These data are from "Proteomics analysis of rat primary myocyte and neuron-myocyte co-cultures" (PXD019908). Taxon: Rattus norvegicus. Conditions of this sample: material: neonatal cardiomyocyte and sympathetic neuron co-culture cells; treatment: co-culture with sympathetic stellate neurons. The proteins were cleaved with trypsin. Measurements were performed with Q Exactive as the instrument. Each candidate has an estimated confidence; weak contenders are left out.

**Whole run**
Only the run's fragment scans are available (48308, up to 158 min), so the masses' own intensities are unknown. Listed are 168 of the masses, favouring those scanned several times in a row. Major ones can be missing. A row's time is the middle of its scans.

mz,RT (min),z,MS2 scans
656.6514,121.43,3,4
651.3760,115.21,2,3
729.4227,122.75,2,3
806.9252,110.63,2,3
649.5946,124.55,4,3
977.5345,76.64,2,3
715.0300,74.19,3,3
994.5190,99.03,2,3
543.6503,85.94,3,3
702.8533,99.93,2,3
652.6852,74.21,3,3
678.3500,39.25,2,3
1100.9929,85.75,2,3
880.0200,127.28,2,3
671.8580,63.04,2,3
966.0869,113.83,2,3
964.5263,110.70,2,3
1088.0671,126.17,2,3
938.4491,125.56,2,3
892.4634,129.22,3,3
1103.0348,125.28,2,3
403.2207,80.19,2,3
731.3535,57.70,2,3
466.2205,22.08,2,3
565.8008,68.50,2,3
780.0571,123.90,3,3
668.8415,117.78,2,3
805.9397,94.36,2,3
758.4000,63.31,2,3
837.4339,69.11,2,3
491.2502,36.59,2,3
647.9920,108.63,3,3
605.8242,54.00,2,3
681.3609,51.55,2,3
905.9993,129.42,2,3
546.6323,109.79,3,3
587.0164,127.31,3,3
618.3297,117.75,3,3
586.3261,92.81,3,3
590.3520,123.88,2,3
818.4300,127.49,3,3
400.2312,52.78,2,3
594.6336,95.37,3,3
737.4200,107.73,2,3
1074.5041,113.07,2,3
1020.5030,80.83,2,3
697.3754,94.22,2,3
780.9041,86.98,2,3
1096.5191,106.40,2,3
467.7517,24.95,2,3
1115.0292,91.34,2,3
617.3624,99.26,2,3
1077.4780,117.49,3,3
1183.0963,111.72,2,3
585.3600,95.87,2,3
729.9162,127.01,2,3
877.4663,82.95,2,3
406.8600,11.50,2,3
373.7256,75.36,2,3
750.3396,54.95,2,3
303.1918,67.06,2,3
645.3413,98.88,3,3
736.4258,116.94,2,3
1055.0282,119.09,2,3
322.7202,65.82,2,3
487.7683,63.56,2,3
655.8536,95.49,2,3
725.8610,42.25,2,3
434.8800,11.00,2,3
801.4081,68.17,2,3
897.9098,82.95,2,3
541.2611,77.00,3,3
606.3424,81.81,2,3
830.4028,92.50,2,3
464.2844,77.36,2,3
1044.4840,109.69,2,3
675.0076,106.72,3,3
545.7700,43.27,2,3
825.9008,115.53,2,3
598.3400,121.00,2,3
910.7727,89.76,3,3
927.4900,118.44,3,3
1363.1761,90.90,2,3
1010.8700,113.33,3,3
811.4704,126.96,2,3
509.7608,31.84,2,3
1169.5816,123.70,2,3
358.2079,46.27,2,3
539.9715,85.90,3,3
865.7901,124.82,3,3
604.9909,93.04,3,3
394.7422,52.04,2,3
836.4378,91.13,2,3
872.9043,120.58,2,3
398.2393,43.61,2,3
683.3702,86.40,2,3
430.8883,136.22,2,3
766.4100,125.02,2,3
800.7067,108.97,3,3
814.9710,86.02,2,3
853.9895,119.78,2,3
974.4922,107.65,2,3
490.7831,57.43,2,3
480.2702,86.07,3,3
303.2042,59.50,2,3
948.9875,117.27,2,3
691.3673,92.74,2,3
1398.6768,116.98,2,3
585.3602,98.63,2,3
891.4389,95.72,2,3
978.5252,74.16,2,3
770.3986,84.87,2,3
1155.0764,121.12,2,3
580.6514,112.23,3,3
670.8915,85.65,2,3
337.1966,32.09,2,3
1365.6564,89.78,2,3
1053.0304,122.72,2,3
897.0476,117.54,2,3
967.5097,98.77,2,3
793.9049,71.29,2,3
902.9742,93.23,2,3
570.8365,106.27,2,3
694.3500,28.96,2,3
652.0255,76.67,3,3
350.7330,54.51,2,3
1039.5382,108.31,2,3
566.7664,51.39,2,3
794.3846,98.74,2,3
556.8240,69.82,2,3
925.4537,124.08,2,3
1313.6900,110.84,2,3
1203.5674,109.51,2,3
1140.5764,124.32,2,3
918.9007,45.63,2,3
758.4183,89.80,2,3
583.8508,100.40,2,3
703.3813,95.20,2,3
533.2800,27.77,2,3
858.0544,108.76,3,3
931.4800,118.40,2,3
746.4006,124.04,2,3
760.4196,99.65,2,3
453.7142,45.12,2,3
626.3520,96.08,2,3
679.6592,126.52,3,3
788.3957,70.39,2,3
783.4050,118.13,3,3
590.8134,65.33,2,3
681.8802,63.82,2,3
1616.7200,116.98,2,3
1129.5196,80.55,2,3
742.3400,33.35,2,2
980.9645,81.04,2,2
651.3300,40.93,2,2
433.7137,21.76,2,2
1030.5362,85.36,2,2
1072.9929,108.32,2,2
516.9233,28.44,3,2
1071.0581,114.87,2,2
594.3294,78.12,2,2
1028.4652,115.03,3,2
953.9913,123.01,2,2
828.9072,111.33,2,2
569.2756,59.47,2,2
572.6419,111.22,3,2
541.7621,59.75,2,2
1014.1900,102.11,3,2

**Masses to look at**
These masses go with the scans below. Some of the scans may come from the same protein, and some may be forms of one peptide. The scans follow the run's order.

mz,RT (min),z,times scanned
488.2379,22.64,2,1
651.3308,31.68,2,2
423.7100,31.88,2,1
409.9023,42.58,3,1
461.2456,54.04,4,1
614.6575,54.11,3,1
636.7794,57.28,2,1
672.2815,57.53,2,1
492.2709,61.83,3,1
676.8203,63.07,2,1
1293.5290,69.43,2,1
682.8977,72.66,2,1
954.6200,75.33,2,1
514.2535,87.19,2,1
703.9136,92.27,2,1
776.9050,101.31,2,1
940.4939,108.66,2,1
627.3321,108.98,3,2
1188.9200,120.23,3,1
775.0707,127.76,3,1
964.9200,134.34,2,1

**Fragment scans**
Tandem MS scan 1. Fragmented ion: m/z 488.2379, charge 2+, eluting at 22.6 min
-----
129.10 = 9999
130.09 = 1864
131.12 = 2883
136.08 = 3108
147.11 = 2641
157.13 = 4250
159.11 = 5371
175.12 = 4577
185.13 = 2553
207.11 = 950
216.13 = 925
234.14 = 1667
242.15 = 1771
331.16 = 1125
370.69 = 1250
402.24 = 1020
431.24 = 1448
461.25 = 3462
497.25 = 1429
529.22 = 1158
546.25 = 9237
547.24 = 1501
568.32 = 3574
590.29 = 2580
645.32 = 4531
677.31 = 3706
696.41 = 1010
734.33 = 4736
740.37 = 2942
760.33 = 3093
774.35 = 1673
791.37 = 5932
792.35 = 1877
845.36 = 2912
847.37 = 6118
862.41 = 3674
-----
Suggested sequence: KSDVPC[+57.0215]GGR, confident, 99%
From: Collagen type IV alpha 2 chain (Col4a2, F1M6Q3)
Explained peaks:
175.12  y1+
546.25  y5+
645.32  y6+
760.33  y7+
847.37  y8+
216.13  b2+
331.16  b3+
529.22  y5-NH3+

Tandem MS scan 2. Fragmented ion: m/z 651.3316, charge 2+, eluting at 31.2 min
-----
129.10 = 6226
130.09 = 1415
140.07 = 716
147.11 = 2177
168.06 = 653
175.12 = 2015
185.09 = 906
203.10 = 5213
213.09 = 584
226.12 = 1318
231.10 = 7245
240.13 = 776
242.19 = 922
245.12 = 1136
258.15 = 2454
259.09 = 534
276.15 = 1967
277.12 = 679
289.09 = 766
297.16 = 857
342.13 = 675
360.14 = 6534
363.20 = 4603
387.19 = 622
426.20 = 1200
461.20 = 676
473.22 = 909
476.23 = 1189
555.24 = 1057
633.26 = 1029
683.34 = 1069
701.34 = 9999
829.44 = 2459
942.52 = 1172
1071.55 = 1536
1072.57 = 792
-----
Suggested sequence: TEELKPQAEEK, confident, 99%
From: G3BP stress granule assembly factor 2 (G3bp2, A0ABK0L449)
Explained peaks:
147.11  y1+
276.15  y2+
476.23  y4+
701.34  y6+
829.44  y7+
942.52  y8+
1071.55  y9+
231.10  b2+
360.14  b3+
473.22  b4+
129.10  y1-H2O+
130.09  y1-NH3+
258.15  y2-H2O+
387.19  y3-H2O+
683.34  y6-H2O+
213.09  b2-H2O+
342.13  b3-H2O+
203.10  a2+
226.12  PQ internal
259.09  EE internal
297.16  PQA internal
555.24  PQAEE internal

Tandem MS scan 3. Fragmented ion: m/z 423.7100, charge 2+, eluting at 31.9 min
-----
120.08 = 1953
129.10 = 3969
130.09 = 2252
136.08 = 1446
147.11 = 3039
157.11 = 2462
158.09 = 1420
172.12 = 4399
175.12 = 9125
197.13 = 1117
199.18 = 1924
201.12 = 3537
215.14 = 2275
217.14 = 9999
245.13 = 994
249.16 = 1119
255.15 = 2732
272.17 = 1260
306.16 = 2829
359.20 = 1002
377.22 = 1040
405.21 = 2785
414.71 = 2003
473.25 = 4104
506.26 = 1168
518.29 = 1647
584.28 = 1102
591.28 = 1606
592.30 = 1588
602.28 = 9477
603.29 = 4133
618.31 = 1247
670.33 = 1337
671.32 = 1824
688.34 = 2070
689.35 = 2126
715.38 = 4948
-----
Suggested sequence: MLENSPR, confident, 99%
From: Pyridoxal-dependent decarboxylase domain-containing protein 1 (Pdxdc1, A0A1W2Q6L1)
Explained peaks:
175.12  y1+
272.17  y2+
359.20  y3+
473.25  y4+
602.28  y5+
715.38  y6+
245.13  b2+
157.11  y1-H2O+
158.09  y1-NH3+
255.15  y2-NH3+
584.28  y5-H2O+
217.14  a2+

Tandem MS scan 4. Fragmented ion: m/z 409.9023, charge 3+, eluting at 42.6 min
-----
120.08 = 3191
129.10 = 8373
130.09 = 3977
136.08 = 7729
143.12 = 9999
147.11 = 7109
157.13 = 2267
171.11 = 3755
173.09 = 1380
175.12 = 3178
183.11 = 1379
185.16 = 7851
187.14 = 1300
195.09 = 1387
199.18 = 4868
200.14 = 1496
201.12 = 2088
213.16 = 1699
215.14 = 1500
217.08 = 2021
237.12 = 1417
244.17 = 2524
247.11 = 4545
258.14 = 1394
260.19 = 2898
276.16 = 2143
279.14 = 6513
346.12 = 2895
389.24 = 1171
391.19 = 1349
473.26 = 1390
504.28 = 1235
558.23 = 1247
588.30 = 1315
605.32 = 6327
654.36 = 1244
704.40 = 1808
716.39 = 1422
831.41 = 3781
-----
Suggested sequence: AVLIDKDQTPK, confident, 99%
From: 3-hydroxyisobutyryl-CoA hydrolase, mitochondrial (Hibch, Q5XIE6)
Explained peaks:
147.11  y1+
244.17  y2+
473.26  y4+
588.30  y5+
716.39  y6+
831.41  y7+
171.11  b2+
129.10  y1-H2O+
130.09  y1-NH3+
143.12  a2+

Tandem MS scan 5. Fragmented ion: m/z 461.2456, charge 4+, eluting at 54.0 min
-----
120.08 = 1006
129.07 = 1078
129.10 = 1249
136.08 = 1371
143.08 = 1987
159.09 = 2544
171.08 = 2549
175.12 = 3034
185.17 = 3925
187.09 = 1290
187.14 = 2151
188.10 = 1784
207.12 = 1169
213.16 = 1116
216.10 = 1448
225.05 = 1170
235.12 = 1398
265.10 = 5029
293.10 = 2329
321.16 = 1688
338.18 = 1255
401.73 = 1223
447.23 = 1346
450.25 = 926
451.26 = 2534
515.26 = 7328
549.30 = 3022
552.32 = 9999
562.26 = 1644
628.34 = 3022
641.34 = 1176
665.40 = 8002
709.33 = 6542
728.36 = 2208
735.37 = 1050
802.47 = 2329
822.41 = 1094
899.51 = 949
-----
Suggested sequence: NTSSNRPVSPHLTIYR, confident, 99%
From: Succinate dehydrogenase cytochrome b560 subunit, mitochondrial (Sdhc, F7FI92)
Explained peaks:
175.12  y1+
338.18  y2+
451.26  y3+
552.32  y4+
665.40  y5+
802.47  y6+
401.73  y6++
899.51  y7+
450.25  y7++
216.10  b2+
321.16  y2-NH3+
188.10  a2+
136.08  imm. Y

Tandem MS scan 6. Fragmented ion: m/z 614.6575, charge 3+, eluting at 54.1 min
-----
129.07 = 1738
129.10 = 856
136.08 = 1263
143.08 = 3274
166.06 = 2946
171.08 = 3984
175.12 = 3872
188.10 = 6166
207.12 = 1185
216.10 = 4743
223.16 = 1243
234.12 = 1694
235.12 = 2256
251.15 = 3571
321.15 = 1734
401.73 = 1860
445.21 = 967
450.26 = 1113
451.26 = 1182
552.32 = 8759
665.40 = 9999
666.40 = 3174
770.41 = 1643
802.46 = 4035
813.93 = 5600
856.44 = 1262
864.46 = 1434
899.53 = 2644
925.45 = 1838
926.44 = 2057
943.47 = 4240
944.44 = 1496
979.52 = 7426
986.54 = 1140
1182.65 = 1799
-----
The same neutral mass as scan 5, at another charge and at about the same time. The peaks in common include that scan's b2+, y1+, y3+, y4+, y5+, y6+, y6++ and y7++.
Suggested sequence: NTSSNRPVSPHLTIYR, confident, 99%
From: Succinate dehydrogenase cytochrome b560 subunit, mitochondrial (Sdhc, F7FI92)
Explained peaks:
175.12  y1+
451.26  y3+
552.32  y4+
665.40  y5+
802.46  y6+
401.73  y6++
450.26  y7++
986.54  y8+
1182.65  y10+
770.41  y13++
813.93  y14++
864.46  y15++
216.10  b2+
856.44  b8+
943.47  b9+
321.15  y2-NH3+
925.45  b9-H2O+
926.44  b9-NH3+
188.10  a2+
207.12  PH-CO internal
223.16  HL-CO internal
235.12  PH internal
251.15  HL internal
445.21  SSNR internal
136.08  imm. Y

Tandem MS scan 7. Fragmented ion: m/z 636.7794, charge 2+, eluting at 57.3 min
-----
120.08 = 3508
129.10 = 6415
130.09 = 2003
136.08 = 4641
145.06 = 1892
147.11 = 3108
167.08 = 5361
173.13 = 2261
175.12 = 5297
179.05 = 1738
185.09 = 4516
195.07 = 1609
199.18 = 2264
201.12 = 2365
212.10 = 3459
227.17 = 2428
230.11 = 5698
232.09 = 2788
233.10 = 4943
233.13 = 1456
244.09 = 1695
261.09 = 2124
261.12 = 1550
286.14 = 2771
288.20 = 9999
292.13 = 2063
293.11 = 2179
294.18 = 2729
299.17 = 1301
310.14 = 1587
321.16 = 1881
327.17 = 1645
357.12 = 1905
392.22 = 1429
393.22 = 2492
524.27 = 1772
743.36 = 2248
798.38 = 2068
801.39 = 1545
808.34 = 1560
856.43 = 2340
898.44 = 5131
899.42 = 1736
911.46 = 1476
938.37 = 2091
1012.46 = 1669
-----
Suggested sequence: EMNPNYTEFK, confident, 99%
From: Glycogen synthase kinase-3 beta (Gsk3b, P18266) (or a close relative)
Explained peaks:
147.11  y1+
294.18  y2+
524.27  y4+
801.39  y6+
898.44  y7+
1012.46  y8+
261.09  b2+
129.10  y1-H2O+
130.09  y1-NH3+
357.12  b3-H2O+
233.10  a2+
120.08  imm. F
136.08  imm. Y

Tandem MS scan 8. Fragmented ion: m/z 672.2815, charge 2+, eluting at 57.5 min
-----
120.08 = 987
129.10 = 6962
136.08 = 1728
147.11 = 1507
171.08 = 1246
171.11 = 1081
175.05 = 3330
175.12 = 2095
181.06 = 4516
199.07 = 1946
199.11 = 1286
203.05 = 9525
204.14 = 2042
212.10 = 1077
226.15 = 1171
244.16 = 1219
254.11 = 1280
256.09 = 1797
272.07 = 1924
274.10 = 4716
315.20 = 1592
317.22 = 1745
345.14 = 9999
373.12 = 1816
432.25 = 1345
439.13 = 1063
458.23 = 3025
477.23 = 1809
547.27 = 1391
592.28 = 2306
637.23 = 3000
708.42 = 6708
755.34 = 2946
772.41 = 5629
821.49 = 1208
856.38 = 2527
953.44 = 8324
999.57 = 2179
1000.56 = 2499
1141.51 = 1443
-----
Suggested sequence: [+42.0106]-C[+57.0215]STPTYC[+57.0215]DLGK, confident, 99%
From: Non-selective voltage-gated ion channel VDAC3 (Vdac3, Q9R1Z0)
Explained peaks:
147.11  y1+
204.14  y2+
317.22  y3+
432.25  y4+
592.28  y5+
755.34  y6+
856.38  y7+
953.44  y8+
477.23  y8++
203.05  b1+
129.10  y1-H2O+
272.07  b2-H2O+
373.12  b3-H2O+
175.05  a1+
439.13  YC[+57.0215]D internal
637.23  PTYC[+57.0215]D internal
136.08  imm. Y

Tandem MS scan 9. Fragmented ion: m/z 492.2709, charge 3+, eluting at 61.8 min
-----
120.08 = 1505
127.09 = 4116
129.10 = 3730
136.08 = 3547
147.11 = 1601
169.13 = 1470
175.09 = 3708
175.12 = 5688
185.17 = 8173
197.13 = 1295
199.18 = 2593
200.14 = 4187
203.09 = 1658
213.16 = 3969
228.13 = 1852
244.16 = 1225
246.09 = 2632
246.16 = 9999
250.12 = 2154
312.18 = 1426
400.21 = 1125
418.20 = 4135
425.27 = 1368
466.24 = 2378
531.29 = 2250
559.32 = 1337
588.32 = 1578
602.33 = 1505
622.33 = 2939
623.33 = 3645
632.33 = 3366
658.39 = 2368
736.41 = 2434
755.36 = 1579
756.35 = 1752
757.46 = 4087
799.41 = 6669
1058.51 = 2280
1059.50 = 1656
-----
Suggested sequence: NYKPVLQTIGDAR, confident, 99%
From: Neutral cholesterol ester hydrolase 1 (Nceh1, B2GV54)
Explained peaks:
175.12  y1+
246.16  y2+
418.20  y4+
531.29  y5+
632.33  y6+
602.33  b5+
250.12  a2+
136.08  imm. Y

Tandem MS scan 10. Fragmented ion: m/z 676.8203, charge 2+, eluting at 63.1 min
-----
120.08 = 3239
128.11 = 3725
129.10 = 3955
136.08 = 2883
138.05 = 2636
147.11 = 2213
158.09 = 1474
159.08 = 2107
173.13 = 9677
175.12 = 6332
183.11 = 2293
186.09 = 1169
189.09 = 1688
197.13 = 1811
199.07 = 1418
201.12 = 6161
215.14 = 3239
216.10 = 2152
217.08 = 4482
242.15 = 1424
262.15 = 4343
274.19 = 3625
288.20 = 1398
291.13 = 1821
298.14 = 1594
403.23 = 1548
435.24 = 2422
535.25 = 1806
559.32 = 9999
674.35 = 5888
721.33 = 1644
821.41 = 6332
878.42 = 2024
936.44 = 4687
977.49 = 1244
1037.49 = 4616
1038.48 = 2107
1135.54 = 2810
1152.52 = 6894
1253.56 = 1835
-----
Suggested sequence: VTDTDFDGVEVR, confident, 99%
From: Neutral cholesterol ester hydrolase 1 (Nceh1, B2GV54)
Explained peaks:
175.12  y1+
274.19  y2+
403.23  y3+
559.32  y5+
674.35  y6+
821.41  y7+
936.44  y8+
1037.49  y9+
1152.52  y10+
1253.56  y11+
201.12  b2+
158.09  y1-NH3+
183.11  b2-H2O+
298.14  b3-H2O+
173.13  a2+
189.09  TD-CO internal
199.07  TD-H2O internal
217.08  TD internal
120.08  imm. F

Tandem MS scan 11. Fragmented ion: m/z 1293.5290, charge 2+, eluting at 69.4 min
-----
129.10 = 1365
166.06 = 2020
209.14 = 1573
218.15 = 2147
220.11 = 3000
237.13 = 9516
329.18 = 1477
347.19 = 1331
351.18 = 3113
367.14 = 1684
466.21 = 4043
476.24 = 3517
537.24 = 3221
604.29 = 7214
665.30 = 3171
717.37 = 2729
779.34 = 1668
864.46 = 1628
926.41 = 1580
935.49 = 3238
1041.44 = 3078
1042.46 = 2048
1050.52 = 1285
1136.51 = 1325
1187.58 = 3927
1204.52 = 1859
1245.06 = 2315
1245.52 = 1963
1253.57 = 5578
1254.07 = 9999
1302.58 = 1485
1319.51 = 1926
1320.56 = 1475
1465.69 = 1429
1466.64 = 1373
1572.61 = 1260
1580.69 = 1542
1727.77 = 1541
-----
Suggested sequence: unidentified

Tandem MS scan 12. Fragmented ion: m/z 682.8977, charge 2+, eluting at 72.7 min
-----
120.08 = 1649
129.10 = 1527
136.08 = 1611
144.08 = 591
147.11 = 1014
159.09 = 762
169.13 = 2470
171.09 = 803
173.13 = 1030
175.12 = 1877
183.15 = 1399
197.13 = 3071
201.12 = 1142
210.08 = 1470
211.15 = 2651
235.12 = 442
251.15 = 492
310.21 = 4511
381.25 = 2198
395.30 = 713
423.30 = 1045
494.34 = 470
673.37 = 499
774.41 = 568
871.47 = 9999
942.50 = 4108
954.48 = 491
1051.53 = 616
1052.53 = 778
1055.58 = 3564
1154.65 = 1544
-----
Suggested sequence: IPVLAPTAVQAER, confident, 99%
From: Growth hormone-regulated TBC protein 1 (Q6TXE7)
Explained peaks:
175.12  y1+
673.37  y6+
774.41  y7+
871.47  y8+
942.50  y9+
1055.58  y10+
1154.65  y11+
211.15  b2+
310.21  b3+
423.30  b4+
494.34  b5+
183.15  a2+
395.30  a4+
169.13  PV-CO internal
197.13  PV internal
381.25  PVLA internal

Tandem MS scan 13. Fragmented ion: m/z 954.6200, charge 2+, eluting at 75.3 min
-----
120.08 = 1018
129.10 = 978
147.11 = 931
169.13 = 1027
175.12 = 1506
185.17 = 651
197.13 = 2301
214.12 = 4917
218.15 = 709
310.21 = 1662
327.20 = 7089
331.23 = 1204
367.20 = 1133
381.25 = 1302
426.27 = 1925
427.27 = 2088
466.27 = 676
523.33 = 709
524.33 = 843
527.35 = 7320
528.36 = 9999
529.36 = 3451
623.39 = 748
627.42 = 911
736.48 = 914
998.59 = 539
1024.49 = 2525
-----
Suggested sequence: none found

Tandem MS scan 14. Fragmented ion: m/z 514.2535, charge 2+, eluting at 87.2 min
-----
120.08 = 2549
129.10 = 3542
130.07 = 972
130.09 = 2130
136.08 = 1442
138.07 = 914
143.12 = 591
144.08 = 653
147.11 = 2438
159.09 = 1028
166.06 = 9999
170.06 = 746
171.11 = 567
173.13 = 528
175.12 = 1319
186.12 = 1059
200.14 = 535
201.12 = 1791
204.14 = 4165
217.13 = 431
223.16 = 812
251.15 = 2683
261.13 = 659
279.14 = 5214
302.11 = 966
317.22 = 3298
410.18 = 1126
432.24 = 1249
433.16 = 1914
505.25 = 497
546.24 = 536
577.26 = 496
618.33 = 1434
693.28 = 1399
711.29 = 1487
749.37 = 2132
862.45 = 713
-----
Suggested sequence: [+27.9949]-HLMWDLGK, fairly confident, 90%
From: Succinate dehydrogenase cytochrome b560 subunit, mitochondrial (Sdhc, F7FI92)
Explained peaks:
147.11  y1+
204.14  y2+
317.22  y3+
432.24  y4+
618.33  y5+
749.37  y6+
862.45  y7+
166.06  b1+
279.14  b2+
410.18  b3+
711.29  b5+
129.10  y1-H2O+
130.09  y1-NH3+
186.12  y2-H2O+
261.13  b2-H2O+
693.28  b5-H2O+
138.07  a1+
251.15  a2+
505.25  precursor-H2O++
143.12  LG-CO internal
171.11  LG internal
302.11  WD internal
546.24  LMWD internal
159.09  imm. W

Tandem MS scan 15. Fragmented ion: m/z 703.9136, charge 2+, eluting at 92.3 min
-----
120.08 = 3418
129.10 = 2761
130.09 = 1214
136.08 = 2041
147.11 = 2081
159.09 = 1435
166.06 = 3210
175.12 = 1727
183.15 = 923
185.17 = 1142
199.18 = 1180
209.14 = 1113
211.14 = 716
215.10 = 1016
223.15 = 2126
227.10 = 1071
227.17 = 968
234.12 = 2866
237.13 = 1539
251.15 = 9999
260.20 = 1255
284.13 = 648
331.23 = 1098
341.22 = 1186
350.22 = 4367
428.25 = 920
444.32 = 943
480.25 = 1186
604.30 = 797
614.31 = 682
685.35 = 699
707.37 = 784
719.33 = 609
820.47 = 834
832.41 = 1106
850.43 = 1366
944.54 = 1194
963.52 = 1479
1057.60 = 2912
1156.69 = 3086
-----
Suggested sequence: LHVLEEELLALK, confident, 99%
From: 3-hydroxyisobutyryl-CoA hydrolase, mitochondrial (Hibch, Q5XIE6)
Explained peaks:
147.11  y1+
260.20  y2+
331.23  y3+
444.32  y4+
944.54  y8+
1057.60  y9+
1156.69  y10+
251.15  b2+
350.22  b3+
850.43  b7+
963.52  b8+
129.10  y1-H2O+
130.09  y1-NH3+
832.41  b7-H2O+
223.15  a2+
199.18  LL-CO internal
209.14  HV-CO internal
227.17  LL internal
237.13  HV internal

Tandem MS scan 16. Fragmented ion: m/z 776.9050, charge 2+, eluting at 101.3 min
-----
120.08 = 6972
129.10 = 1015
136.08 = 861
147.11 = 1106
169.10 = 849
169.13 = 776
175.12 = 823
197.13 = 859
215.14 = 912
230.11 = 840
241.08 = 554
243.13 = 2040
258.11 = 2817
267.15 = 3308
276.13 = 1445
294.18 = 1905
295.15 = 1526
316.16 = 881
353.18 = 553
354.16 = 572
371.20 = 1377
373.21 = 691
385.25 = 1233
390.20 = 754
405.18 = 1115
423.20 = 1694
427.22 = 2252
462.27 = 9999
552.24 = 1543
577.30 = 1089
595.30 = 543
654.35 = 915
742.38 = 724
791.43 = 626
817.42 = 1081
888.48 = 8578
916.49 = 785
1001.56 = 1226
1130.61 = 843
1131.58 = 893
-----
Suggested sequence: FFQELPTLDPAFK, confident, 99%
From: Pyridoxal-dependent decarboxylase domain-containing protein 1 (Pdxdc1, A0A1W2Q6L1)
Explained peaks:
147.11  y1+
294.18  y2+
462.27  y4+
577.30  y5+
791.43  y7+
888.48  y8+
1001.56  y9+
1130.61  y10+
295.15  b2+
423.20  b3+
552.24  b4+
129.10  y1-H2O+
267.15  a2+
169.10  PA internal
197.13  TL-H2O internal
215.14  TL internal
230.11  QE-CO internal
243.13  EL internal
258.11  QE internal
276.13  FQ internal
316.16  PAF internal
353.18  QEL-H2O internal
371.20  QEL internal
405.18  FQE internal
427.22  PTLD internal
120.08  imm. F

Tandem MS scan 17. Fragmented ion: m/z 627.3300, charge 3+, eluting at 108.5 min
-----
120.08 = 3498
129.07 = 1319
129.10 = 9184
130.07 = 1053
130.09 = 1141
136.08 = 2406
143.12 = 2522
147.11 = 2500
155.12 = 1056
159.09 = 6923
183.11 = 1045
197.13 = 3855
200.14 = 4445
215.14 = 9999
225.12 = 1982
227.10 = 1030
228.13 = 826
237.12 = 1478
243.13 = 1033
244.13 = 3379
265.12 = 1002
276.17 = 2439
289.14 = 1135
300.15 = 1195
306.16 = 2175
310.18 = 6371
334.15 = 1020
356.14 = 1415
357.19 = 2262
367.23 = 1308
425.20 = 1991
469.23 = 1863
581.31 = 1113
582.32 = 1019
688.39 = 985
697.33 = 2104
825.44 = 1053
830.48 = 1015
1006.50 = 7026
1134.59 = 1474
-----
Suggested sequence: EIGLWFKPEELIDYK, confident, 99%
From: Nucleoside diphosphate kinase B (Nme2, P19804)
Explained peaks:
147.11  y1+
310.18  y2+
425.20  y3+
1006.50  y8+
1134.59  y9+
243.13  b2+
300.15  b3+
129.10  y1-H2O+
130.09  y1-NH3+
225.12  b2-H2O+
581.31  b5-H2O+
215.14  a2+
227.10  PE internal
276.17  FK internal
334.15  WF internal
356.14  PEE internal
357.19  GLW internal
469.23  PEEL internal
697.33  PEELID internal
120.08  imm. F
136.08  imm. Y
159.09  imm. W

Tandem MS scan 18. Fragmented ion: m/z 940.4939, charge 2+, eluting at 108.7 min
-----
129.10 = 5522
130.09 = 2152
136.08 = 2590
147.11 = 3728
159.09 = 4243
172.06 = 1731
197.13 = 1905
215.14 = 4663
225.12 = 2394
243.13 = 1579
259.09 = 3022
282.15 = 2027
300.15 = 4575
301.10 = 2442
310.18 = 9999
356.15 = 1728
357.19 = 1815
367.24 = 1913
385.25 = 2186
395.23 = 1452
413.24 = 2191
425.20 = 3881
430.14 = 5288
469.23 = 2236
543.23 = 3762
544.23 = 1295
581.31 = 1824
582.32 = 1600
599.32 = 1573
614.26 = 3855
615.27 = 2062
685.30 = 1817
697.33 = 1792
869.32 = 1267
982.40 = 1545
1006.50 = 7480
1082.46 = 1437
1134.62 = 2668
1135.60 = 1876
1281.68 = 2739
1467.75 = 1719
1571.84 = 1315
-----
The same neutral mass as scan 17, at another charge and at about the same time. The peaks in common include that scan's b2+, b3+, y1+, y2+, y3+, y8+ and y9+.
Suggested sequence: EIGLWFKPEELIDYK, confident, 99%
From: Nucleoside diphosphate kinase B (Nme2, P19804)
Explained peaks:
147.11  y1+
310.18  y2+
425.20  y3+
1006.50  y8+
1134.62  y9+
1281.68  y10+
1467.75  y11+
243.13  b2+
300.15  b3+
413.24  b4+
599.32  b5+
129.10  y1-H2O+
130.09  y1-NH3+
225.12  b2-H2O+
282.15  b3-H2O+
395.23  b4-H2O+
581.31  b5-H2O+
215.14  a2+
385.25  a4+
259.09  EE internal
356.15  PEE internal
357.19  GLW internal
469.23  PEEL internal
582.32  PEELI internal
136.08  imm. Y
159.09  imm. W

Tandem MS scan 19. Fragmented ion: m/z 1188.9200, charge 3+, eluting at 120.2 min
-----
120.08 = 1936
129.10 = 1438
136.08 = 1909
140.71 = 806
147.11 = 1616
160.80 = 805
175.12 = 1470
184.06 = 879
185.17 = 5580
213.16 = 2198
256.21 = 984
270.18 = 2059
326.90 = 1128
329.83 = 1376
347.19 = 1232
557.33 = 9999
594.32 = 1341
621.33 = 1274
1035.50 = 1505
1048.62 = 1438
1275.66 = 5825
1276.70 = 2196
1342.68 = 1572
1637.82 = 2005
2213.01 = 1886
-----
Suggested sequence: VLGTDGLFLFSSLDTDQDSYISPEEFKPIAEK picked at isotope +3, tentative, 40%; VLGTDGLFLFSSLDTDQ[+0.9840]DSYISPEEFKPIAEK picked at isotope +2, doubtful, 15%; something unlisted, tentative, 45%
The 1 Da shift has two readings: isotope or deamidation.
From: Selenoprotein N (Selenon, F1LTZ2), if the peptide is right
Explained peaks (best match):
147.11  y1+
347.19  y3+
557.33  y5+
594.32  y10++
1637.82  y14+
213.16  b2+
270.18  b3+
129.10  y1-H2O+
185.17  a2+
120.08  imm. F
136.08  imm. Y

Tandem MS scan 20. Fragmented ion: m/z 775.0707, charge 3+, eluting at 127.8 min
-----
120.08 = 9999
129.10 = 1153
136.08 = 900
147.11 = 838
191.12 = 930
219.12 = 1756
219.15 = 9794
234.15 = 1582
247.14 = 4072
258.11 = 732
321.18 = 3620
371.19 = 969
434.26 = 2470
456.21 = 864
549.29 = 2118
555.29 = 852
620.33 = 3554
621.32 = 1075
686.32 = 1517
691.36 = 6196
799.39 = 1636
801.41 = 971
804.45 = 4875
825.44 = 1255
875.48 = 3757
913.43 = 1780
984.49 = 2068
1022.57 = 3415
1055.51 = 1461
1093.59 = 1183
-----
Suggested sequence: VFPDKDVMLNAAFALAADISSK, confident, 99%
From: Delta(3,5)-Delta(2,4)-dienoyl-CoA isomerase, mitochondrial (Ech1, Q62651)
Explained peaks:
147.11  y1+
234.15  y2+
321.18  y3+
434.26  y4+
549.29  y5+
620.33  y6+
691.36  y7+
804.45  y8+
875.48  y9+
1022.57  y10+
1093.59  y11+
247.14  b2+
801.41  b7+
129.10  y1-H2O+
219.15  a2+
191.12  AF-CO internal
219.12  AF internal
258.11  AAD internal
371.19  LAAD internal
686.32  PDKDVM internal
120.08  imm. F

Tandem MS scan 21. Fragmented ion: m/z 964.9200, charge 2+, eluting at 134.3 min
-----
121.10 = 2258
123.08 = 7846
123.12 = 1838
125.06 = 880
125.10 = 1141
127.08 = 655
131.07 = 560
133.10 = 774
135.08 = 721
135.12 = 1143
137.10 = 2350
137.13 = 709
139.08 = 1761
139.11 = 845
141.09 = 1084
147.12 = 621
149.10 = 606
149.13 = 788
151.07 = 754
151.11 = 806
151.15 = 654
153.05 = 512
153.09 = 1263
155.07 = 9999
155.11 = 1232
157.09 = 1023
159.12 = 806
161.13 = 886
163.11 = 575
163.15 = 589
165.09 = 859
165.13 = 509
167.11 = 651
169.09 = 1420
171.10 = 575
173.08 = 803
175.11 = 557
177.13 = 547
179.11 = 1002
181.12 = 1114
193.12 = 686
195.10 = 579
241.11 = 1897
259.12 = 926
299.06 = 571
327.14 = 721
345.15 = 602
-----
Suggested sequence: not identified

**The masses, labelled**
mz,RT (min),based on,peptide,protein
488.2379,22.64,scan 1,KSDVPC[+57.0215]GGR,Col4a2
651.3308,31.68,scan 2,TEELKPQAEEK,G3bp2
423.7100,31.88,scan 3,MLENSPR,Pdxdc1
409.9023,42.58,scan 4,AVLIDKDQTPK,Hibch
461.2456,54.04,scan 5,NTSSNRPVSPHLTIYR,Sdhc
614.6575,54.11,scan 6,NTSSNRPVSPHLTIYR,Sdhc
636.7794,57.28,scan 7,EMNPNYTEFK,Gsk3b (or a close relative)
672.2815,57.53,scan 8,[+42.0106]-C[+57.0215]STPTYC[+57.0215]DLGK,Vdac3
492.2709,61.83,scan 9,NYKPVLQTIGDAR,Nceh1
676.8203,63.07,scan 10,VTDTDFDGVEVR,Nceh1
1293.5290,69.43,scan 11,not assigned,-
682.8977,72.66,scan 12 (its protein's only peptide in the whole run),IPVLAPTAVQAER,Growth hormone-regulated TBC protein 1 (Q6TXE7) (rests on one peptide)
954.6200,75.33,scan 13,not assigned,-
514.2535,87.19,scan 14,[+27.9949]-HLMWDLGK,Sdhc
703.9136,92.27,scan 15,LHVLEEELLALK,Hibch
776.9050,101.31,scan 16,FFQELPTLDPAFK,Pdxdc1
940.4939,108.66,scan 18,EIGLWFKPEELIDYK,Nme2
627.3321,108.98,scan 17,EIGLWFKPEELIDYK,Nme2
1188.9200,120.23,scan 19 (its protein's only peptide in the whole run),VLGTDGLFLFSSLDTDQDSYISPEEFKPIAEK picked at isotope +3 (only a guess),"Selenon, if the peptide is right (rests on one peptide)"
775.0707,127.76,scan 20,VFPDKDVMLNAAFALAADISSK,Ech1
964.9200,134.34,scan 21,not assigned,-

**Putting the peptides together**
- Scans 3 and 16: 2 peptides of Pyridoxal-dependent decarboxylase domain-containing protein 1 (Pdxdc1, A0A1W2Q6L1). These scans cover residues 26-32 and 431-443 of its 820 residues.
- Scans 4 and 15: 2 peptides of 3-hydroxyisobutyryl-CoA hydrolase, mitochondrial (Hibch, Q5XIE6). These scans cover residues 221-232 and 347-357 of its 385 residues.
- Scans 5, 6 and 14: 2 peptides of Succinate dehydrogenase cytochrome b560 subunit, mitochondrial (Sdhc, F7FI92). These scans cover residues 45-60 and 134-141 of its 169 residues.
- Scans 9 and 10: 2 peptides of Neutral cholesterol ester hydrolase 1 (Nceh1, B2GV54). These scans cover residues 82-93 and 299-311 of its 408 residues.